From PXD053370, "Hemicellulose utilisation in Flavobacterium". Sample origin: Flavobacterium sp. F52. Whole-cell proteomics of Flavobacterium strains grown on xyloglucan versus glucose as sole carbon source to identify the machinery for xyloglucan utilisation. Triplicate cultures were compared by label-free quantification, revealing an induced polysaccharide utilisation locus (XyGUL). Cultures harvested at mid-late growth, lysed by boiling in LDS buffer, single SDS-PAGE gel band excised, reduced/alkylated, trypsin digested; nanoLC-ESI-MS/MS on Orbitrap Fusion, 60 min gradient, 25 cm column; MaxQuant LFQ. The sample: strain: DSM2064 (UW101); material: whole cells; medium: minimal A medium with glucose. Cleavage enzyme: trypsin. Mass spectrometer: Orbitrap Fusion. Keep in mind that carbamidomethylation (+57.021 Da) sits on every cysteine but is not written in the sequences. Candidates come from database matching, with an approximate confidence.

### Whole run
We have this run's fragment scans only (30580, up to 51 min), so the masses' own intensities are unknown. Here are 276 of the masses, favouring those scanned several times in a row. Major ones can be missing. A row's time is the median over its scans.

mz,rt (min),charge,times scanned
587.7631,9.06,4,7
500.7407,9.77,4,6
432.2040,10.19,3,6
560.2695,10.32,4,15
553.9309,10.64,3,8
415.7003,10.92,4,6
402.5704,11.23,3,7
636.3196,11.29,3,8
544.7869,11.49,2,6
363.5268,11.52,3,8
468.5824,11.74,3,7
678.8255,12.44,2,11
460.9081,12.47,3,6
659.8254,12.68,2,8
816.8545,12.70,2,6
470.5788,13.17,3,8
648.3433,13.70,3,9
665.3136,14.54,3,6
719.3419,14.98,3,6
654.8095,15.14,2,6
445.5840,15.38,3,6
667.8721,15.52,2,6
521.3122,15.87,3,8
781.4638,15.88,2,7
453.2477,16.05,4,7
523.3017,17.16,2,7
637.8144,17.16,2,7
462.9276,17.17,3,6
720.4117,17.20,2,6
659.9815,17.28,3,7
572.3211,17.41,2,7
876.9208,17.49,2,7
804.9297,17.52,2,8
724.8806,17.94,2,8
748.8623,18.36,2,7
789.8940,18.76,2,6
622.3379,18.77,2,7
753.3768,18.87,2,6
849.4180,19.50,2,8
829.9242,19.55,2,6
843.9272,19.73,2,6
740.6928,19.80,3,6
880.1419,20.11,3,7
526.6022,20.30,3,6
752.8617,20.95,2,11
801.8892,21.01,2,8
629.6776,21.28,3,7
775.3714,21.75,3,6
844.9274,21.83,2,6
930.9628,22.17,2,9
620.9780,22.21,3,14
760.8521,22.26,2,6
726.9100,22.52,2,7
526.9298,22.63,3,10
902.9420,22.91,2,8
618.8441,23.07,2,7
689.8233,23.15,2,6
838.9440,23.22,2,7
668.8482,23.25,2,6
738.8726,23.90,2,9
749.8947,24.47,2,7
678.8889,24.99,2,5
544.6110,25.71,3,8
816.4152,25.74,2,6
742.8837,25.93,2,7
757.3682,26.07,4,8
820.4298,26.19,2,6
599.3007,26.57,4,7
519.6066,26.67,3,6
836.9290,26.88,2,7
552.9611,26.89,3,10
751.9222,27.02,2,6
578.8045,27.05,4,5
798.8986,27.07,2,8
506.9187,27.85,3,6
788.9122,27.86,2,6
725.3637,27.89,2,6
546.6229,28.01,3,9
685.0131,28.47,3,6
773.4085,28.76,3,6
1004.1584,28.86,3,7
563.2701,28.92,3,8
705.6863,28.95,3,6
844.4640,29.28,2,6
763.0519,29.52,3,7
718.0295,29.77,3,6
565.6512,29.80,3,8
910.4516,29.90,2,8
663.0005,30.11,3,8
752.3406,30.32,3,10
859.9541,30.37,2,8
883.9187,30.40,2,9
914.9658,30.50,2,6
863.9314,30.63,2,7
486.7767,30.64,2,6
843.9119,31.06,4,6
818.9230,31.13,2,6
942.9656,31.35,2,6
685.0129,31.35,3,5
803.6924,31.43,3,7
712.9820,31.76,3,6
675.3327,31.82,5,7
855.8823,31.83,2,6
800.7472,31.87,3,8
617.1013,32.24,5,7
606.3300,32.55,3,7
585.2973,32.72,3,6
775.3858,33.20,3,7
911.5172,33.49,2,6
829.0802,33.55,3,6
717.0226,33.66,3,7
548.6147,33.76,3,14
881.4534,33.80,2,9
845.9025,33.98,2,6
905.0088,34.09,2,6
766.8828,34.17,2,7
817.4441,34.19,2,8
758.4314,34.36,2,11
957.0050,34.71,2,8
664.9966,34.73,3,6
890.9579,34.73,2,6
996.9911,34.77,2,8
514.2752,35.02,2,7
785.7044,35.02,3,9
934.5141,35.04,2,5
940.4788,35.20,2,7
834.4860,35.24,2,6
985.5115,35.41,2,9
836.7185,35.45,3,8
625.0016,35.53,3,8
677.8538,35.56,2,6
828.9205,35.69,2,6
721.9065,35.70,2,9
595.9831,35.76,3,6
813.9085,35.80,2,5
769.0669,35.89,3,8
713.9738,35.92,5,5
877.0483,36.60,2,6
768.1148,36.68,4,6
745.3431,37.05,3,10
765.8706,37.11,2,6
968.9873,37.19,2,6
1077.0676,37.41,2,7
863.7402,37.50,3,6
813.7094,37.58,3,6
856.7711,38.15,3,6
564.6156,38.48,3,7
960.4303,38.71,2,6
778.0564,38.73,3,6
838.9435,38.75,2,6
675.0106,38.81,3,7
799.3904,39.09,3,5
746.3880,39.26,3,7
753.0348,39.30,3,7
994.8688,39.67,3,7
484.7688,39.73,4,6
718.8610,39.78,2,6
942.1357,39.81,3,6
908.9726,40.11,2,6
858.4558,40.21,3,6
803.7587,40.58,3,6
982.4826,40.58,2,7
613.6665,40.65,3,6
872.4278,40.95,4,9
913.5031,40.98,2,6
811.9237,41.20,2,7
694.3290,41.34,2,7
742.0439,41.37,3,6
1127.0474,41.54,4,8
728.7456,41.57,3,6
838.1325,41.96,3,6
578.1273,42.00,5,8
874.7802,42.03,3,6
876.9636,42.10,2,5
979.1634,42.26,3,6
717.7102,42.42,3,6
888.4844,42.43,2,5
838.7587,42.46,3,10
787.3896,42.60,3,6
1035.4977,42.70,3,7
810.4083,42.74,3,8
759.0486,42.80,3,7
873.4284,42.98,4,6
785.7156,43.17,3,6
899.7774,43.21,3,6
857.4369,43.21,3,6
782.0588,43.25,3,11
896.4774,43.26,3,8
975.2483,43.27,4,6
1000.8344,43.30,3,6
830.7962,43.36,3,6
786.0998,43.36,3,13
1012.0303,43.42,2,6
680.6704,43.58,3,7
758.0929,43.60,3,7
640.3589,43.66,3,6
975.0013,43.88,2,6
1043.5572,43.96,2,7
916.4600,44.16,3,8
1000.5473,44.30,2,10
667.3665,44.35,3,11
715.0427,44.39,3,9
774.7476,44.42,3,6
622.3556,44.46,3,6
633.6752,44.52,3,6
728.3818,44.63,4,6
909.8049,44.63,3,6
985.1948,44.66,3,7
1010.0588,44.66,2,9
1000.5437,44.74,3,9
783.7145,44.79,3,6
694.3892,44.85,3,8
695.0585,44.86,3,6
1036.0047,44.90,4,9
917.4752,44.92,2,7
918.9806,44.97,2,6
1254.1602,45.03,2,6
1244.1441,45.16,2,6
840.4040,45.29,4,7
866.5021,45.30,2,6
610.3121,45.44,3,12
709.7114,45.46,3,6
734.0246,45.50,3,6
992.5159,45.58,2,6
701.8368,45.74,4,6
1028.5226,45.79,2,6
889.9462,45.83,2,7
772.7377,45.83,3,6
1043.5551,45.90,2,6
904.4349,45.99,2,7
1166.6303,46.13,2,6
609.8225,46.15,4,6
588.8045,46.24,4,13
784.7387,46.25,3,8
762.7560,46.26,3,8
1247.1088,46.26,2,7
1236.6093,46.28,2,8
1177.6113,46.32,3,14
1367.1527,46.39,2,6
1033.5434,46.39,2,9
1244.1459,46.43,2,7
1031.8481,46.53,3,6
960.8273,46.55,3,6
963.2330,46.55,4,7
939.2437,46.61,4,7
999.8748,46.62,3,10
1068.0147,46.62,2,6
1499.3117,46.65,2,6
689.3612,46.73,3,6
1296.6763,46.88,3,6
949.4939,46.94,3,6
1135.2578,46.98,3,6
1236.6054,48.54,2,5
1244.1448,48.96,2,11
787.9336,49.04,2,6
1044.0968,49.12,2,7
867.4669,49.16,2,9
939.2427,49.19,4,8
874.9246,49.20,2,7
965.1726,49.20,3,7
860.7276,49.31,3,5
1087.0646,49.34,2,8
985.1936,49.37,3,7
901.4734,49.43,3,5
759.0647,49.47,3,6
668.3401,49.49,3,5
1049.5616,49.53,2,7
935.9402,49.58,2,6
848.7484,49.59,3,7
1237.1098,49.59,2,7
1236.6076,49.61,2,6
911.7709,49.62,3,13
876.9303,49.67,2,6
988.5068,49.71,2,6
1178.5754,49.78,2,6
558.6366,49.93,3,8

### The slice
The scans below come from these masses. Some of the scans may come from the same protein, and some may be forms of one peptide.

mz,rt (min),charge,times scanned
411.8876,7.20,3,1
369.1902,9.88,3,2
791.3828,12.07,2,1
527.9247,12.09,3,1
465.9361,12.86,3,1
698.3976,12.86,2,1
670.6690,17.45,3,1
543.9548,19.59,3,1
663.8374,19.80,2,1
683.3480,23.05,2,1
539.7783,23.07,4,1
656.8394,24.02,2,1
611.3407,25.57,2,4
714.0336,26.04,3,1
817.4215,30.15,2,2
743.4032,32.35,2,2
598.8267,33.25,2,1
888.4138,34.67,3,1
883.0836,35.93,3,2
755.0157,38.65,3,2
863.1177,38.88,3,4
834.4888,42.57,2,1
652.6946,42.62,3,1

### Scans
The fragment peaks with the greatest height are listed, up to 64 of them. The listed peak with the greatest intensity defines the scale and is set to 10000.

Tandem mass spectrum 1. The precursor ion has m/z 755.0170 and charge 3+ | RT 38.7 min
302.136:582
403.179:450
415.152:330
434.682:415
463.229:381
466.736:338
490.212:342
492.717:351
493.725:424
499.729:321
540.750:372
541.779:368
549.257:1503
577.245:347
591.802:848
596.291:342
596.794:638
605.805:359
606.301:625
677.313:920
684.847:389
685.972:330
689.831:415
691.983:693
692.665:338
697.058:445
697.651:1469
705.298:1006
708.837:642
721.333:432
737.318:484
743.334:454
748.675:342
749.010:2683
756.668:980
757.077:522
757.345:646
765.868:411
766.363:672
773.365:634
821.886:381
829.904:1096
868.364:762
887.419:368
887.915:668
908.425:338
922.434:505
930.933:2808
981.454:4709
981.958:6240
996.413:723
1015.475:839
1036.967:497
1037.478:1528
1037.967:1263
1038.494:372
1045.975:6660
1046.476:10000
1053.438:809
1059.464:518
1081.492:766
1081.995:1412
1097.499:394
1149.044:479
Sequence: TAETSDLEHLLGQYQDDEAK
ID confidence: firm, 99%
Peak assignments: 302.136 b3 | 403.179 b4 | 434.682 y7++ | 490.212 b5 | 492.717 b9++ | 549.257 b10++ | 577.245 y5 | 596.794 b11-H2O++ | 605.805 b11++ | 689.831 b13-NH3++ | 697.651 y18+++ | 705.298 y6 | 708.837 y12++ | 721.333 y19+++ | 749.010 precursor-H2O+++ | 773.365 y13++ | 829.904 y14++ | 868.364 y7 | 887.419 y15++ | 887.915 y15++ isotope | 922.434 y16-NH3++ | 930.933 y16++ | 981.454 y17++ | 981.958 y17++ isotope | 996.413 y8 | 1036.967 y18-H2O++ | 1037.478 y18-NH3++ | 1045.975 y18++ | 1046.476 y18++ isotope | 1053.438 y9 | 1081.492 y19++ | 1081.995 y19++ isotope | 1097.499 b10

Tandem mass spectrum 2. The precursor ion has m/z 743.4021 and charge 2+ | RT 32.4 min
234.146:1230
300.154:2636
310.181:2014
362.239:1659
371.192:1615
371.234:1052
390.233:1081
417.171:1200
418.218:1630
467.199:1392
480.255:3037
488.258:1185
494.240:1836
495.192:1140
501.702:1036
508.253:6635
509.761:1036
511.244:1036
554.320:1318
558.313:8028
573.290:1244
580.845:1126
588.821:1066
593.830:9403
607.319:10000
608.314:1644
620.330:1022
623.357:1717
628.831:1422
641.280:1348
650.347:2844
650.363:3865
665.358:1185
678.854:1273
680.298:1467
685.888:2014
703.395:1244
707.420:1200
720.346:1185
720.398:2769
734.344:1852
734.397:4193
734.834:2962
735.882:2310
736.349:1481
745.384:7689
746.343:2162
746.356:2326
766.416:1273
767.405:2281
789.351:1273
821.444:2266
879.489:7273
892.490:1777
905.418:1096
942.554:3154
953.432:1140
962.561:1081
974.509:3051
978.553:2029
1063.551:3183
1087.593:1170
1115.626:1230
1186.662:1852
Sequence: DALAHVITAGNLYK
ID confidence: firm, 99%
Peak assignments: 300.154 b3 | 310.181 y2 | 371.192 b4 | 480.255 a5 | 508.253 b5 | 558.313 y10++ | 588.821 b12++ | 593.830 y11++ | 607.319 b6 | 650.363 y12++ | 665.358 y6 | 685.888 y13++ | 720.398 b7 | 734.397 precursor-H2O++ | 766.416 y7 | 821.444 b8 | 879.489 y8 | 892.490 b9 | 978.553 y9 | 1063.551 b11 | 1115.626 y10 | 1186.662 y11

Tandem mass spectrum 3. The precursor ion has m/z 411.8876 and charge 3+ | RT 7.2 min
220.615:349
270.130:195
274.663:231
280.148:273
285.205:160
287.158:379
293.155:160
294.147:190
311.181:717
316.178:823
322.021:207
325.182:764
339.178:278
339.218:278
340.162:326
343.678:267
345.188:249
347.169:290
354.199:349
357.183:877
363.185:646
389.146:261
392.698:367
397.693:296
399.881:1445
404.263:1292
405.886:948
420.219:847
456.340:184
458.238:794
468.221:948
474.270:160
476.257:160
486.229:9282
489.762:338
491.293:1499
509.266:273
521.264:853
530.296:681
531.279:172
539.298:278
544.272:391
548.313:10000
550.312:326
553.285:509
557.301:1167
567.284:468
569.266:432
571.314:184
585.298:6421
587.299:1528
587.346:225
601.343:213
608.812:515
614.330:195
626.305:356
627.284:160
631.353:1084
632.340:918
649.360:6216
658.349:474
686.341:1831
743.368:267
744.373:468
Sequence: ERAEVTGSTRK
ID confidence: firm, 99%
Peak assignments: 274.663 y5++ | 285.205 y2-H2O | 293.155 b5++ | 316.178 y6-H2O++ | 325.182 y6++ | 339.178 b3-H2O | 340.162 b3-NH3 | 343.678 b6++ | 345.188 int. STR | 357.183 b3 | 363.185 b7-H2O++ | 404.263 y3 | 405.886 precursor-H2O+++ | 458.238 a4 | 468.221 b4-H2O | 474.270 y4-NH3 | 486.229 b4 | 491.293 y4 | 530.296 y5-H2O | 531.279 y5-NH3 | 544.272 b10++ | 548.313 y5 | 557.301 a5 | 567.284 b5-H2O | 585.298 b5 | 631.353 y6-H2O | 632.340 y6-NH3 | 649.360 y6 | 658.349 a6 | 686.341 b6 | 743.368 b7

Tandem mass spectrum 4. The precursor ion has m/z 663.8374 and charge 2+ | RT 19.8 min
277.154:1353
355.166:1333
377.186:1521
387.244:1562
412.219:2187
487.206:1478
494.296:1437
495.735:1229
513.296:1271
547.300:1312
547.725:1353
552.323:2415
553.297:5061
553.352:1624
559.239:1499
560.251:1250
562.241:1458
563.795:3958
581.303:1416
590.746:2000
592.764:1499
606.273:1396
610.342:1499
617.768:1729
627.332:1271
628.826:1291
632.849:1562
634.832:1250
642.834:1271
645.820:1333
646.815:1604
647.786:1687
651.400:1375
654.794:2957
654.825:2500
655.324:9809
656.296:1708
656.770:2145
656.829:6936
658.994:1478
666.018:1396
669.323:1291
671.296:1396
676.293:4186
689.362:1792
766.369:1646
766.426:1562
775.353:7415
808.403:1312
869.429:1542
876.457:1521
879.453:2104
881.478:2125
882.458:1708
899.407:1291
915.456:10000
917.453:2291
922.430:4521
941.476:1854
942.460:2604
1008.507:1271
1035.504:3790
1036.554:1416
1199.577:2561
Sequence: KYLFVNNEDGK
ID confidence: firm, 99%
Peak assignments: 387.244 b3-H2O | 552.323 b4 | 562.241 y5 | 654.825 precursor-H2O++ | 655.324 precursor-NH3++ | 676.293 y6 | 775.353 y7 | 879.453 b7 | 922.430 y8 | 1008.507 b8 | 1035.504 y9

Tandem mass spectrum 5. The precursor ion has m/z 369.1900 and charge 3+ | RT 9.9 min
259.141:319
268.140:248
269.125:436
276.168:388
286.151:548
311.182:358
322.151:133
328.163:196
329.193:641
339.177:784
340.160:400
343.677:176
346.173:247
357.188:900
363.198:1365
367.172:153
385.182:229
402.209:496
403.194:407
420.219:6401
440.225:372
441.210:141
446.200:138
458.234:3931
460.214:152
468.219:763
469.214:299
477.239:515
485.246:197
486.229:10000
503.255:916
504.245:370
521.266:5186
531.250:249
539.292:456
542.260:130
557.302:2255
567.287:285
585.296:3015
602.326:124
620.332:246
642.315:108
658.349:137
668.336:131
Relative to scan 3, the neutral mass is about 128.09 Da lighter. The peaks in common include scan 3's b3, b4, b5 and b6++. Moved by the same mass: scan 3's y3 to 276.168 (y2 here), y4 to 363.198 (y3 here), y5 to 420.219 (y4 here), y6 to 521.266 (y5 here).
Sequence: ERAEVTGSTR
ID confidence: firm, 99%
Peak assignments: 259.141 y2-NH3 | 268.140 b2-H2O | 269.125 b2-NH3 | 276.168 y2 | 286.151 b2 | 329.193 a3 | 339.177 b3-H2O | 340.160 b3-NH3 | 343.677 b6++ | 346.173 y3-NH3 | 357.188 b3 | 363.198 y3 | 402.209 y4-H2O | 403.194 y4-NH3 | 420.219 y4 | 458.234 a4 | 468.219 b4-H2O | 486.229 b4 | 503.255 y5-H2O | 504.245 y5-NH3 | 521.266 y5 | 557.302 a5 | 567.287 b5-H2O | 585.296 b5 | 602.326 y6-H2O | 620.332 y6 | 668.336 b6-H2O

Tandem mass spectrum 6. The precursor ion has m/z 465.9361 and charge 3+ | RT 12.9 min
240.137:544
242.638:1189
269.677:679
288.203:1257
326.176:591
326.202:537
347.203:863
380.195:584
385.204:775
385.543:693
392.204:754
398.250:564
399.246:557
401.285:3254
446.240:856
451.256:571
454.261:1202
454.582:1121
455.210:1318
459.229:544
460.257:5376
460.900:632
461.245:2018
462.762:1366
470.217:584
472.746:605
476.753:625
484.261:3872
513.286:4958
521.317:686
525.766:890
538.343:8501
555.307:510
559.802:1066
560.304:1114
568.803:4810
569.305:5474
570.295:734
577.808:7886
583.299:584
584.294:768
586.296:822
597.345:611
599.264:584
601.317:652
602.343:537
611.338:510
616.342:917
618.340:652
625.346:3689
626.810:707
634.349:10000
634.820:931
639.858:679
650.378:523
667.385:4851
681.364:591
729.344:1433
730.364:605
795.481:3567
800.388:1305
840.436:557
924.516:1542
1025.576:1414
Sequence: KLETEKEHLIR
ID confidence: firm, 99%
Peak assignments: 269.677 y4++ | 288.203 y2 | 385.543 y9+++ | 398.250 y6++ | 401.285 y3 | 454.261 b4-H2O | 460.257 precursor-NH3+++ | 462.762 y7++ | 513.286 y8++ | 521.317 y4-NH3 | 538.343 y4 | 568.803 y9-H2O++ | 569.305 y9-NH3++ | 577.808 y9++ | 583.299 b5-H2O | 584.294 b5-NH3 | 601.317 b5 | 602.343 b10-H2O++ | 611.338 b10++ | 625.346 y10-H2O++ | 634.349 y10++ | 667.385 y5 | 795.481 y6 | 840.436 b7-H2O | 924.516 y7 | 1025.576 y8
Probably mixed in: KDRVDDALHATR, charge 3, m/z 466.25; its peaks: 347.203 y3 | 484.261 y4 | 597.345 y5 | 729.344 b6 | 800.388 b7

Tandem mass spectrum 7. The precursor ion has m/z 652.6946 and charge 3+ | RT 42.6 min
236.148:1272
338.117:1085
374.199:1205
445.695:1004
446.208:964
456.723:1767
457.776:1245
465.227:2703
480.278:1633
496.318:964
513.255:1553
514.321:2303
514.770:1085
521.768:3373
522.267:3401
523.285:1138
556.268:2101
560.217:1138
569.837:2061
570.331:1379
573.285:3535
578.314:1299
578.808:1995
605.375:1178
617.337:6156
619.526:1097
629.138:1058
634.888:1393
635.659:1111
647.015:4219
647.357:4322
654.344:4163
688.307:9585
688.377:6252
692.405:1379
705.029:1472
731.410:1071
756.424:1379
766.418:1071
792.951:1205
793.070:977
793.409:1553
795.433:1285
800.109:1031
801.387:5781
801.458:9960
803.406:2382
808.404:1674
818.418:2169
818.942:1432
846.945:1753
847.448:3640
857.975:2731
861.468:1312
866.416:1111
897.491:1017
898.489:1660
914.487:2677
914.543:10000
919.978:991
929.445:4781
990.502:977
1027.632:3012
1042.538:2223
Sequence: KNMAQDIQLLIAHLGYK
ID confidence: firm, 99%
Peak assignments: 456.723 b8-NH3++ | 457.776 y8++ | 465.227 b8++ | 480.278 y4 | 513.255 b9-NH3++ | 514.321 y9++ | 521.768 b9++ | 522.267 b9++ isotope | 569.837 y10-NH3++ | 573.285 b5 | 578.314 b10++ | 617.337 y5 | 634.888 y11++ | 647.015 precursor-NH3+++ | 688.307 b6 | 688.377 y6 | 692.405 y12++ | 756.424 y13++ | 795.433 b14++ | 801.387 b7 | 801.458 y7 | 914.487 y16++ | 914.543 y8 | 929.445 b8 | 1027.632 y9 | 1042.538 b9

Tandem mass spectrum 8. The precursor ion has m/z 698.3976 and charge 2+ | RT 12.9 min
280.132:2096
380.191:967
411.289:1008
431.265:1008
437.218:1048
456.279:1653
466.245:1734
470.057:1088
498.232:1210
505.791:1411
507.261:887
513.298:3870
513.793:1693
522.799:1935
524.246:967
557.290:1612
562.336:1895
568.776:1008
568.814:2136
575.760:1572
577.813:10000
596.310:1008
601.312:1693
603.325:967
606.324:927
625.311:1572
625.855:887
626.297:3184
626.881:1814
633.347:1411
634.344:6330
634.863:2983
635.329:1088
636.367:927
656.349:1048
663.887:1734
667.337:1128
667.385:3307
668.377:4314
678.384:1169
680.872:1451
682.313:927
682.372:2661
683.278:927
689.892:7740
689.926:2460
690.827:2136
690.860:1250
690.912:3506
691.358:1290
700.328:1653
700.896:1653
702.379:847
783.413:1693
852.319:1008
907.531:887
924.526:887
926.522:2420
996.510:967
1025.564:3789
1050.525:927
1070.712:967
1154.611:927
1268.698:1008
The same neutral mass as scan 6, at another charge and at about the same time. Shared peaks include that scan's b5, y5, y7, y8, y8++, y9++ and y10++.
Sequence: KLETEKEHLIR
ID confidence: firm, 99%
Peak assignments: 380.191 int. EHL | 513.298 y8++ | 524.246 int. EKEH | 568.814 y9-H2O++ | 577.813 y9++ | 601.312 b5 | 634.344 y10++ | 667.385 y5 | 689.892 precursor-NH3++ | 924.526 y7 | 1025.564 y8 | 1154.611 y9

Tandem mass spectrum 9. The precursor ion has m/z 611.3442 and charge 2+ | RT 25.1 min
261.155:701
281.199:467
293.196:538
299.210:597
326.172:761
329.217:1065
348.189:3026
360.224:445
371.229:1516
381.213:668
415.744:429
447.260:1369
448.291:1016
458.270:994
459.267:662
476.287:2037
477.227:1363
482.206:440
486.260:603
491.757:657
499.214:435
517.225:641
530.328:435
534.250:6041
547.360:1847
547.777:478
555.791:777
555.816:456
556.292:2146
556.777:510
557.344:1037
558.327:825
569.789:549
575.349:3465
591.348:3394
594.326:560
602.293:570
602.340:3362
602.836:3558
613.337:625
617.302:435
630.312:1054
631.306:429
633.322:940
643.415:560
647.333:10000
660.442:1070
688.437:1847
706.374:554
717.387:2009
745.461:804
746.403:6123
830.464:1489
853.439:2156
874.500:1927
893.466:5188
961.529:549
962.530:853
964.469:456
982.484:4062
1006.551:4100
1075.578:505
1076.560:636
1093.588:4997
Sequence: KSLFVLGESNK
ID confidence: firm, 99%
Peak assignments: 261.155 y2 | 329.217 b3 | 348.189 y3 | 360.224 int. LFV | 447.260 int. SLFV | 448.291 a4 | 458.270 b4-H2O | 459.267 b4-NH3 | 476.287 b4 | 477.227 y4 | 517.225 y5-NH3 | 534.250 y5 | 547.360 a5 | 557.344 b5-H2O | 558.327 b5-NH3 | 575.349 b5 | 602.340 precursor-H2O++ | 602.836 precursor-NH3++ | 630.312 y6-NH3 | 647.333 y6 | 660.442 a6 | 688.437 b6 | 745.461 b7 | 746.403 y7 | 874.500 b8 | 893.466 y8 | 961.529 b9 | 1006.551 y9 | 1075.578 b10 | 1076.560 y10-NH3 | 1093.588 y10
Probably mixed in: LKEFDPIYAK, charge 2, m/z 612.34; its peaks: 371.229 b3 | 381.213 y3 | 591.348 y5 | 633.322 b5 | 706.374 y6 | 853.439 y7 | 982.484 y8

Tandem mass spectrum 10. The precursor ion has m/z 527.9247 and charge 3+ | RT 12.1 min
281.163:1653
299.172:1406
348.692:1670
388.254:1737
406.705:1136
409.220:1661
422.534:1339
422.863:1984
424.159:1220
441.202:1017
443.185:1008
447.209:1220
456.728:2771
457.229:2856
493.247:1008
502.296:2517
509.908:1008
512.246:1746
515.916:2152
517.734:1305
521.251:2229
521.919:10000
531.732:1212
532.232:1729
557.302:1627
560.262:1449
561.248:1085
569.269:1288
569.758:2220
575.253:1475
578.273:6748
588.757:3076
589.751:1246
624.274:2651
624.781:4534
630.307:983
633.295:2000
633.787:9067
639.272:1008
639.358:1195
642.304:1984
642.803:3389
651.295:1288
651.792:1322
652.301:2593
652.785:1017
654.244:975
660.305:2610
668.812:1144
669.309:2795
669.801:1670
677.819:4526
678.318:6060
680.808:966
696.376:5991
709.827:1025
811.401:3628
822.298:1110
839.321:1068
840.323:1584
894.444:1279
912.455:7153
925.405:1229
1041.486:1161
Sequence: QVAQNETDGHNALGK
ID confidence: firm, 99%
Peak assignments: 281.163 b3-H2O | 299.172 b3 | 348.692 y7++ | 388.254 y4 | 409.220 b4-H2O | 424.159 int. DGHN | 443.185 int. AQNE | 456.728 y9++ | 457.229 y9++ isotope | 502.296 y5 | 512.246 y10-H2O++ | 521.251 y10++ | 521.919 precursor-H2O+++ | 531.732 b10-H2O++ | 532.232 b10-NH3++ | 569.269 y11-H2O++ | 569.758 y11-NH3++ | 578.273 y11++ | 588.757 b11-H2O++ | 624.274 b12-H2O++ | 633.295 y12-H2O++ | 633.787 y12-NH3++ | 639.358 y6 | 642.304 y12++ | 652.301 b6-H2O | 668.812 y13-H2O++ | 669.309 y13-NH3++ | 677.819 y13++ | 678.318 y13++ isotope | 680.808 b13-H2O++ | 696.376 y7 | 709.827 b14-NH3++ | 811.401 y8 | 894.444 y9-H2O | 912.455 y9 | 925.405 b9-H2O | 1041.486 y10

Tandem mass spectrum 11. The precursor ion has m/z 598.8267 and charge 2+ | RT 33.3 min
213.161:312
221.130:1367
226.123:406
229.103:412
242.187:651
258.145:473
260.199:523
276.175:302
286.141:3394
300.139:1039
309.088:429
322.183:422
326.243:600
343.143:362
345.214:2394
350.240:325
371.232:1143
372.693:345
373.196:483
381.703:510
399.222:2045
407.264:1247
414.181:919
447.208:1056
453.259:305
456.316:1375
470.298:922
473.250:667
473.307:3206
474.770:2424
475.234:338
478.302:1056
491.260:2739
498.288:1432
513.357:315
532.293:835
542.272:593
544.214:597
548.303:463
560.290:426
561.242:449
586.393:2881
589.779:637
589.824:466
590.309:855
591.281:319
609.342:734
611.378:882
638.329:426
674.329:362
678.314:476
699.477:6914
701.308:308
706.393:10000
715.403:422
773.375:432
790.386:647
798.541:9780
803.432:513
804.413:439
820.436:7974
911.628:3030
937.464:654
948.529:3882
Sequence: TFKNPMAFLK
ID confidence: firm, 99%
Peak assignments: 221.130 a2 | 242.187 y2-H2O | 260.199 y2 | 300.139 int. PMA | 343.143 int. NPM | 407.264 y3 | 414.181 int. NPMA | 447.208 int. PMAF | 473.250 b4-H2O | 474.770 y8++ | 478.302 y4 | 491.260 b4 | 548.303 y9++ | 560.290 int. PMAFL | 589.824 precursor-H2O++ | 590.309 precursor-NH3++ | 609.342 y5 | 706.393 y6 | 790.386 b7 | 820.436 y7 | 937.464 b8 | 948.529 y8

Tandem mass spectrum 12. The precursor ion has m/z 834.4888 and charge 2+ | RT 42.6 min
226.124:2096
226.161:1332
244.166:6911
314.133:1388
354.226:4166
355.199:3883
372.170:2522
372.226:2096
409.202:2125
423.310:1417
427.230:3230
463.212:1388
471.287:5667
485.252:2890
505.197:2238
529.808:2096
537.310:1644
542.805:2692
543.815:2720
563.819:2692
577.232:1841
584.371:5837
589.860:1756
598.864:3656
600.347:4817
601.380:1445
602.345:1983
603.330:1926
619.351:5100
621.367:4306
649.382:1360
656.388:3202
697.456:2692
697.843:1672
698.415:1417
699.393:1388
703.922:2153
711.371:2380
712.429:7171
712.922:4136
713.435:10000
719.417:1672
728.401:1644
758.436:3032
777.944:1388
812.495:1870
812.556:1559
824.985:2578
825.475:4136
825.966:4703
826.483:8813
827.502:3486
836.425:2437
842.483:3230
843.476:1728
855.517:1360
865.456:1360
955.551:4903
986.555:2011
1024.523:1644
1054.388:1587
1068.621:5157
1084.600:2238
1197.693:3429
Sequence: MLLNKLEELLVQPK
ID confidence: firm, 99%
Peak assignments: 244.166 y2 | 355.199 y3-NH3 | 372.226 y3 | 471.287 y4 | 542.805 b9++ | 584.371 y5 | 589.860 y10-H2O++ | 598.864 y10++ | 600.347 b5 | 697.456 y6 | 703.922 y12-NH3++ | 712.429 y12++ | 712.922 b12++ | 713.435 b6 | 825.475 precursor-H2O++ | 825.966 precursor-NH3++ | 842.483 b7 | 955.551 y8 | 1068.621 y9 | 1084.600 b9 | 1197.693 b10

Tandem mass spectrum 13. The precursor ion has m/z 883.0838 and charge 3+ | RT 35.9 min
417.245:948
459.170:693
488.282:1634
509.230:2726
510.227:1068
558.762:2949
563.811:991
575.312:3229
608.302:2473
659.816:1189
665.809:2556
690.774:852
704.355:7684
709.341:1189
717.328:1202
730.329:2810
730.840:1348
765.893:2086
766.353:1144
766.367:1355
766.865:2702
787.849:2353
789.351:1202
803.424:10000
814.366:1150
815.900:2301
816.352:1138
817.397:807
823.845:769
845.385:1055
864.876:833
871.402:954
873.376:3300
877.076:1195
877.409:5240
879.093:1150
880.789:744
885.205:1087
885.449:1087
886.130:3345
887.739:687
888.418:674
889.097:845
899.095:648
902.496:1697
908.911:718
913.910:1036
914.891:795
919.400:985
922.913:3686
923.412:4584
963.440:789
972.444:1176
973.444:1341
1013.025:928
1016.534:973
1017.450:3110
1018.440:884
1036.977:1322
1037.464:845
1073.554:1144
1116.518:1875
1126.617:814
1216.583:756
Sequence: VMKDDAEEVVVDEDGNVVESAIER
ID confidence: firm, 99%
Peak assignments: 417.245 y3 | 459.170 int. VDED | 488.282 y4 | 509.230 b9++ | 558.762 b10++ | 575.312 y5 | 608.302 b11++ | 665.809 b12++ | 704.355 y6 | 730.329 b13++ | 766.367 y14++ | 787.849 b14++ | 789.351 b7 | 803.424 y7 | 815.900 y15++ | 816.352 b15++ | 864.876 b16-NH3++ | 873.376 b16++ | 877.076 precursor-H2O+++ | 877.409 precursor-NH3+++ | 902.496 y8 | 913.910 b17-H2O++ | 922.913 b17++ | 923.412 b17++ isotope | 963.440 b18-H2O++ | 972.444 b18++ | 1016.534 y9 | 1017.450 b9 | 1036.977 b19++ | 1073.554 y10 | 1116.518 b10

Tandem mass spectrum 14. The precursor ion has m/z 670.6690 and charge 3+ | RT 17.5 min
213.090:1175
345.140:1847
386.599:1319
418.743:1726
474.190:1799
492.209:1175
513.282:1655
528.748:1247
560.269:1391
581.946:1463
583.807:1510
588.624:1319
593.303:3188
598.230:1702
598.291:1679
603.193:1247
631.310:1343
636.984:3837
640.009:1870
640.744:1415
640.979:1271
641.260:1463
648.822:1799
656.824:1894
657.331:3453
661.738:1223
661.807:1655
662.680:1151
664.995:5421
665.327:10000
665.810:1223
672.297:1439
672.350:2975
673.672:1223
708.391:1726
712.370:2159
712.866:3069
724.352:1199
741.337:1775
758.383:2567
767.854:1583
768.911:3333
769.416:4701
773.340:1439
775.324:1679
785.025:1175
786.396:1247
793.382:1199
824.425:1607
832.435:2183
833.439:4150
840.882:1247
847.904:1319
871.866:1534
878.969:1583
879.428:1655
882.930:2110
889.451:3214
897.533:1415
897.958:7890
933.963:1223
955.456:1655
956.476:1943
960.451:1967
Sequence: TNEEIKESNEKYDIVAK
ID confidence: good, 90%
Peak assignments: 345.140 b3 | 418.743 y7++ | 474.190 b4 | 583.807 y10++ | 636.984 y16+++ | 664.995 precursor-NH3+++ | 665.327 precursor-NH3+++ isotope | 708.391 y6 | 712.370 y12++ | 712.866 y12++ isotope | 724.352 b12-H2O++ | 768.911 y13++ | 769.416 y13++ isotope | 824.425 y14-H2O++ | 833.439 y14++ | 889.451 y15-NH3++ | 897.958 y15++

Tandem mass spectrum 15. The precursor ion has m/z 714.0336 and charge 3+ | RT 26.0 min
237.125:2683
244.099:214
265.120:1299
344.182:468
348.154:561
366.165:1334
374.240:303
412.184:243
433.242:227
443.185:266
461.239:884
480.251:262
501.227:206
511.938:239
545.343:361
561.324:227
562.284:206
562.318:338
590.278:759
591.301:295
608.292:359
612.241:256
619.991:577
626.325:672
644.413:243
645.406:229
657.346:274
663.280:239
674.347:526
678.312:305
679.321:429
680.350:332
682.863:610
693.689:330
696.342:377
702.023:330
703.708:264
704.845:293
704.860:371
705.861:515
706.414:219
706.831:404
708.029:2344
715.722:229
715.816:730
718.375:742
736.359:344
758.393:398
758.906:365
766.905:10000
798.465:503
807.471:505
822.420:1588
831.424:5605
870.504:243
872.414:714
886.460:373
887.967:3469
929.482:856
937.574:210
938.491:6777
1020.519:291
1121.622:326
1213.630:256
Sequence: TYTIEPAQDGEKYVELKR
ID confidence: firm, 99%
Peak assignments: 237.125 a2 | 265.120 b2 | 344.182 int. TIE | 348.154 b3-H2O | 366.165 b3 | 412.184 int. PAQD | 461.239 b4-H2O | 545.343 y4 | 561.324 y9++ | 590.278 b5-H2O | 608.292 b5 | 644.413 y5 | 674.347 y11-NH3++ | 680.350 y17+++ | 682.863 y11++ | 708.029 precursor-H2O+++ | 718.375 y12++ | 758.393 y13-NH3++ | 766.905 y13++ | 807.471 y6 | 822.420 y14-H2O++ | 831.424 y14++ | 887.967 y15++ | 929.482 y16-H2O++ | 938.491 y16++ | 1121.622 y9

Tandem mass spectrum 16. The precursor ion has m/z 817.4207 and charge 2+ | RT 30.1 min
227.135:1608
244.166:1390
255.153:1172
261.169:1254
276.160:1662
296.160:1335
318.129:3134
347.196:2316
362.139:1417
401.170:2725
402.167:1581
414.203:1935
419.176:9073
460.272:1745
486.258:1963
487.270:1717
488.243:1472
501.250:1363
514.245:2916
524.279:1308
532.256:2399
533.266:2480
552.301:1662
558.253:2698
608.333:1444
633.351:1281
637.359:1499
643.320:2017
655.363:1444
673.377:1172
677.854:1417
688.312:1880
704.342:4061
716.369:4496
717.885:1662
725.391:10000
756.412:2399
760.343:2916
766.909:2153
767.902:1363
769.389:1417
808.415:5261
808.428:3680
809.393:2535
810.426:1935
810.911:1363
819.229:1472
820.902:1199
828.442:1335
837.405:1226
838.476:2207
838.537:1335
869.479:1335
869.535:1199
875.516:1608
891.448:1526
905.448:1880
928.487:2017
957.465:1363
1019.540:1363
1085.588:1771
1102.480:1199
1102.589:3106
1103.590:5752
Sequence: TTDTITYLHQIAEK
ID confidence: firm, 99%
Peak assignments: 276.160 y2 | 318.129 b3 | 347.196 y3 | 401.170 b4-H2O | 419.176 b4 | 460.272 y4 | 514.245 b5-H2O | 532.256 b5 | 608.333 y10++ | 716.369 y12++ | 725.391 y6 | 766.909 y13++ | 808.415 precursor-H2O++ | 838.476 y7 | 891.448 b8-H2O | 1102.589 y9

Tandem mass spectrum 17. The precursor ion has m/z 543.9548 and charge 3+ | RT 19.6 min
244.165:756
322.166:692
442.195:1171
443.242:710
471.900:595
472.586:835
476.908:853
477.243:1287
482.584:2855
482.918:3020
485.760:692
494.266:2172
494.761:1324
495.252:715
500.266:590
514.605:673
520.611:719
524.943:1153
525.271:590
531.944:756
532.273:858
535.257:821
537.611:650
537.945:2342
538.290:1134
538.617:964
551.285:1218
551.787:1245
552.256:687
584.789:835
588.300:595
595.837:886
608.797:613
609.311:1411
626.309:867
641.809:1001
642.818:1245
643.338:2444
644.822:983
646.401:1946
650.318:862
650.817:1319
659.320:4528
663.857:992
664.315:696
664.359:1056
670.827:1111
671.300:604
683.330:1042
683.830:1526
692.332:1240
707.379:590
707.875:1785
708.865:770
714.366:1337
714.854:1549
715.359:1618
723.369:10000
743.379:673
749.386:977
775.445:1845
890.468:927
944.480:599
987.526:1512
Sequence: AIKTDNPDEFRVPK
ID confidence: firm, 99%
Peak assignments: 244.165 y2 | 482.584 y12+++ | 482.918 y12+++ isotope | 494.266 y8++ | 551.285 y9++ | 551.787 y9++ isotope | 608.797 y10++ | 626.309 b6-NH3 | 643.338 b6 | 646.401 y5 | 650.318 y11-H2O++ | 650.817 y11-NH3++ | 659.320 y11++ | 714.366 y12-H2O++ | 714.854 y12-NH3++ | 715.359 y12-NH3++ isotope | 723.369 y12++ | 775.445 y6 | 890.468 y7 | 987.526 y8

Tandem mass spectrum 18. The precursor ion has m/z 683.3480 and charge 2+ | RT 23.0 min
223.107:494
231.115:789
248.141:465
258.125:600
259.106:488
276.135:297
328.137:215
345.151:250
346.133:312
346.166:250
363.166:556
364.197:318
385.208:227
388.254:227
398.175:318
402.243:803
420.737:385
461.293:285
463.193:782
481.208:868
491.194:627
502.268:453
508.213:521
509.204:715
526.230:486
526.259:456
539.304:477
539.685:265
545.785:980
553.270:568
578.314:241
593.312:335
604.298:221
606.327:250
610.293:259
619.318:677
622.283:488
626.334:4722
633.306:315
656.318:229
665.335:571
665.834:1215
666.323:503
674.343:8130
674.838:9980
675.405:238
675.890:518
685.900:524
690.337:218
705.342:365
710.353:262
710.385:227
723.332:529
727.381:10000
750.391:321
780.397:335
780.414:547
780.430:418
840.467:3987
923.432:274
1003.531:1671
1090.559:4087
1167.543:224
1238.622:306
Sequence: QFSYITSHNLR
ID confidence: firm, 99%
Peak assignments: 248.141 a2 | 258.125 b2-H2O | 259.106 b2-NH3 | 276.135 b2 | 345.151 b3-H2O | 363.166 b3 | 364.197 y6++ | 402.243 y3 | 420.737 y7++ | 502.268 y8++ | 508.213 b4-H2O | 509.204 b4-NH3 | 526.230 b4 | 539.304 y4 | 545.785 y9++ | 619.318 y10++ | 622.283 b5-NH3 | 626.334 y5 | 674.343 precursor-H2O++ | 674.838 precursor-NH3++ | 710.353 y6-NH3 | 723.332 b6-NH3 | 727.381 y6 | 840.467 y7 | 1003.531 y8 | 1090.559 y9

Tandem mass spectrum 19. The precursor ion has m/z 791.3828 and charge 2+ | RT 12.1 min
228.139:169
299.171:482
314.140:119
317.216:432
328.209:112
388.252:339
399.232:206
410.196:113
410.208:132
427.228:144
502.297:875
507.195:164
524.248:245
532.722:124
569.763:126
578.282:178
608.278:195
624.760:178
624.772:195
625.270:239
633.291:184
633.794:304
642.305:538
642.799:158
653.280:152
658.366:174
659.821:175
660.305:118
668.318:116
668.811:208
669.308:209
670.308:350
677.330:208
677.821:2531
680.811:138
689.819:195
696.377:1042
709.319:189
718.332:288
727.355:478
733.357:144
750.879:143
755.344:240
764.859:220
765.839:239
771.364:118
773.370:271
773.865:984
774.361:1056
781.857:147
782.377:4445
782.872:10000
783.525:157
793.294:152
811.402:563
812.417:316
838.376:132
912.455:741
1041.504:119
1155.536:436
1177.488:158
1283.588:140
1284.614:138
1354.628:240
The same neutral mass as scan 10, in a different charge state and at about the same time. The peaks in common include scan 10's y5, y7, y8, y9, y10, y11++, y12++ and y13++.
Sequence: QVAQNETDGHNALGK
ID confidence: firm, 99%
Peak assignments: 228.139 b2 | 299.171 b3 | 317.216 y3 | 388.252 y4 | 399.232 a4 | 410.208 b4-NH3 | 427.228 b4 | 502.297 y5 | 524.248 b5-NH3 | 569.763 y11-NH3++ | 578.282 y11++ | 624.760 b12-NH3++ | 633.291 b12++ | 633.794 y12-NH3++ | 642.305 y12++ | 653.280 b6-NH3 | 668.811 y13-H2O++ | 669.308 y13-NH3++ | 670.308 b6 | 677.821 y13++ | 680.811 b13-H2O++ | 689.819 b13++ | 696.377 y7 | 709.319 b14-H2O++ | 718.332 b14++ | 727.355 y14++ | 771.364 b7 | 782.377 precursor-H2O++ | 782.872 precursor-NH3++ | 811.402 y8 | 912.455 y9 | 1041.504 y10 | 1155.536 y11 | 1177.488 b11-NH3 | 1283.588 y12 | 1354.628 y13

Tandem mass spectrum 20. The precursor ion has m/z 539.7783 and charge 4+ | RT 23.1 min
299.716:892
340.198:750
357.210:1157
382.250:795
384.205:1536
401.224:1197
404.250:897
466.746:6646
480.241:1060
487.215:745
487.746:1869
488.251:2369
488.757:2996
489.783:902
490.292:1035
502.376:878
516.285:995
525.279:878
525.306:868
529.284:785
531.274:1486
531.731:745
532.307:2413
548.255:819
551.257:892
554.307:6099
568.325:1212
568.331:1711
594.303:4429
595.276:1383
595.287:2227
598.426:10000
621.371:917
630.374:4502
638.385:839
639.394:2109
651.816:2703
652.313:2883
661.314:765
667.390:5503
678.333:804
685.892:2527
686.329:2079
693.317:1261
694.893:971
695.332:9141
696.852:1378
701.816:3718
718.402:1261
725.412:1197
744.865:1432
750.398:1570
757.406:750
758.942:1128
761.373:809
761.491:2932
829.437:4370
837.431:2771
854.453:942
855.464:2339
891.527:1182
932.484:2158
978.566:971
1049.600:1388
Sequence: VHFLGLVSDGGVHSHTSHLR selected as M+1
ID confidence: good, 90%
Peak assignments: 384.205 b3 | 487.746 y8++ | 488.251 y8++ isotope | 554.307 b5 | 594.303 y11++ | 639.394 a6 | 651.816 y12++ | 652.313 y12++ isotope | 667.390 b6 | 686.329 y13-H2O++ | 695.332 y13++ | 744.865 y14++ | 750.398 y6 | 837.431 y7
Probably mixed in: VKEPIASEYPLIKK, charge 3, m/z 538.99; its peaks: 357.210 b3 | 598.426 y5 | 638.385 b6 | 725.412 b7 | 761.491 y6 | 854.453 b8

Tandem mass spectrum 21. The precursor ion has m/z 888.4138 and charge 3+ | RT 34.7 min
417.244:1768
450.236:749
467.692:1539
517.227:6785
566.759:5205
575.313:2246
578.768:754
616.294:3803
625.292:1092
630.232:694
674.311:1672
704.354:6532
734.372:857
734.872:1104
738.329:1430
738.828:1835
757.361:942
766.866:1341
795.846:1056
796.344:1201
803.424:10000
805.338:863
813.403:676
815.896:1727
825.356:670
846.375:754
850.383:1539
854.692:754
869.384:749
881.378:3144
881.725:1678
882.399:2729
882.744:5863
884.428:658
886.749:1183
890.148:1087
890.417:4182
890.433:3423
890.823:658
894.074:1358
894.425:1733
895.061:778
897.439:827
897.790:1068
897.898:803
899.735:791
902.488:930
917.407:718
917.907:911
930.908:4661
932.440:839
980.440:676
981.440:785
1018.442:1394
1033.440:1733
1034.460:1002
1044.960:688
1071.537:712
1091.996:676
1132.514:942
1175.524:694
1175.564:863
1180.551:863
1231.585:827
Against scan 13, the neutral mass is about 15.99 Da heavier. Recurring here: scan 13's y3, y5, y6, y7, y8 and y15++. Moved by the same mass, divided by the ion's charge: that scan's b7 to 805.338, b9 to 1033.440, b9++ to 517.227, b10 to 1132.514, b10++ to 566.759.
Sequence: VM(ox)KDDAEEVVVDEDGNVVESAIER
ID confidence: firm, 99%
Peak assignments: 417.244 y3 | 467.692 b8++ | 517.227 b9++ | 566.759 b10++ | 575.313 y5 | 616.294 b11++ | 704.354 y6 | 738.329 b13++ | 738.828 b13++ isotope | 757.361 y14-H2O++ | 795.846 b14++ | 796.344 b14++ isotope | 803.424 y7 | 805.338 b7 | 815.896 y15++ | 881.378 b16++ | 882.399 precursor-H2O+++ | 882.744 precursor-NH3+++ | 902.488 y8 | 930.908 b17++ | 980.440 b18++ | 1033.440 b9 | 1044.960 b19++ | 1132.514 b10 | 1180.551 b22++ | 1231.585 b11

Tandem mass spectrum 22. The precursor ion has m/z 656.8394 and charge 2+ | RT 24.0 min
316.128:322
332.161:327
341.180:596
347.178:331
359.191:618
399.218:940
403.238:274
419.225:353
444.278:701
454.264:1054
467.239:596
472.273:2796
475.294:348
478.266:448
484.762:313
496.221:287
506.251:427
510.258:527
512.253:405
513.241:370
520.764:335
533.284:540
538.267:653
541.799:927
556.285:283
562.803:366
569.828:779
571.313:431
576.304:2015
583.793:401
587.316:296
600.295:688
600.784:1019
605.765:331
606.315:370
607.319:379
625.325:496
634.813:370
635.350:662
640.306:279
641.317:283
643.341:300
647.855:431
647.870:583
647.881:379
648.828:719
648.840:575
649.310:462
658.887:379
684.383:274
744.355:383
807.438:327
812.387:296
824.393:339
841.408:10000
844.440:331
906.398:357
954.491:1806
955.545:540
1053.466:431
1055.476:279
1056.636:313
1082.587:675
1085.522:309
Sequence: TEKLPSFYAEK
ID confidence: firm, 99%
Peak assignments: 332.161 int. PSF | 341.180 b3-H2O | 359.191 b3 | 444.278 a4 | 454.264 b4-H2O | 472.273 b4 | 510.258 y4 | 533.284 y9-NH3++ | 541.799 y9++ | 583.793 b10++ | 606.315 y10++ | 640.306 y5-NH3 | 744.355 y6 | 824.393 y7-NH3 | 841.408 y7 | 954.491 y8 | 1082.587 y9

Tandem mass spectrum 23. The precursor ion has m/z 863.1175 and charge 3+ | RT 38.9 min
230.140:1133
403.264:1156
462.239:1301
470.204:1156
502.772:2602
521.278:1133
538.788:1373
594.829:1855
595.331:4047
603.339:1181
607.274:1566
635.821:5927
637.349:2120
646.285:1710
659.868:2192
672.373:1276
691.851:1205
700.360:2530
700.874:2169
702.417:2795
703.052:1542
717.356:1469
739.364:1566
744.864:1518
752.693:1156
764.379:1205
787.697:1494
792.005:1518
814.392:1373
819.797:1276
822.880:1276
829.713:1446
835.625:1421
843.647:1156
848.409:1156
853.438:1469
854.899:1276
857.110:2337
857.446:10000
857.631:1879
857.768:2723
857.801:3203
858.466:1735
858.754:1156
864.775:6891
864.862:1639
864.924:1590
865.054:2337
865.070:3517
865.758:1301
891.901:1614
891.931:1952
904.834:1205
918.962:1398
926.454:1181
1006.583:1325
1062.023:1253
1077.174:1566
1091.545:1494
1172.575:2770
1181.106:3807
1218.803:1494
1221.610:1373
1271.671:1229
Sequence: no peptide assigned

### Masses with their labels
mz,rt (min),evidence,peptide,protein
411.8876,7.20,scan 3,ERAEVTGSTRK,rplD
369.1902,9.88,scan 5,ERAEVTGSTR,rplD
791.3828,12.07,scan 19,QVAQNETDGHNALGK,Amino acid permease (A0A444VS57)
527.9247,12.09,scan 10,QVAQNETDGHNALGK,Amino acid permease (A0A444VS57)
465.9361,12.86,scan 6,KLETEKEHLIR,histidine kinase (A0A444W4T6)
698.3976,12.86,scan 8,KLETEKEHLIR,histidine kinase (A0A444W4T6)
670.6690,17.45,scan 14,TNEEIKESNEKYDIVAK,histidine kinase (A0A444W4T6)
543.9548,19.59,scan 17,AIKTDNPDEFRVPK,-
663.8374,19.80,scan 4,KYLFVNNEDGK,-
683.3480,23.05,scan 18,QFSYITSHNLR,histidine kinase (A0A444W4T6)
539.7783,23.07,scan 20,VHFLGLVSDGGVHSHTSHLR selected as M+1,gpmI
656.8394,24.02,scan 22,TEKLPSFYAEK,-
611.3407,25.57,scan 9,KSLFVLGESNK,rplD
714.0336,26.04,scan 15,TYTIEPAQDGEKYVELKR,-
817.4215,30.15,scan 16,TTDTITYLHQIAEK,DUF58 multi-domain protein (A0A444W2S3)
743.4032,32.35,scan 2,DALAHVITAGNLYK,Phosphoglycerol transferase MdoB (A0ABY0LVV8)
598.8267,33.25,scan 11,TFKNPMAFLK,-
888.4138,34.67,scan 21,VM(ox)KDDAEEVVVDEDGNVVESAIER,-
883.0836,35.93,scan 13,VMKDDAEEVVVDEDGNVVESAIER,-
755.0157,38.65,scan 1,TAETSDLEHLLGQYQDDEAK,Amino acid permease (A0A444VS57)
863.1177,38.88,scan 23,no label,-
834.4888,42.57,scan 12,MLLNKLEELLVQPK,DUF58 multi-domain protein (A0A444W2S3)
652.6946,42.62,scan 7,KNMAQDIQLLIAHLGYK,-

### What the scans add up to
- Scans 1, 10 and 19: 2 peptides of Amino acid permease (NU08_4534, A0A444VS57, Flavobacterium anhuiense). These scans cover residues 18-32 and 524-543 of its 644 residues.
- Scans 3, 5 and 9: 3 peptides of Large ribosomal subunit protein uL4 (rplD, A0AAC9GIF0, Flavobacterium anhuiense). These scans cover residues 53-63 and 152-162 of its 209 residues.
- Scans 6, 8, 14 and 18: 3 peptides of histidine kinase (NU08_0145, A0A444W4T6, Flavobacterium anhuiense). These scans cover residues 58-74, 314-324 and 335-345 of its 551 residues.
- Scans 12 and 16: 2 peptides of DUF58 multi-domain protein (NU08_0946, A0A444W2S3, Flavobacterium anhuiense). These scans cover residues 153-166 and 170-183 of its 308 residues.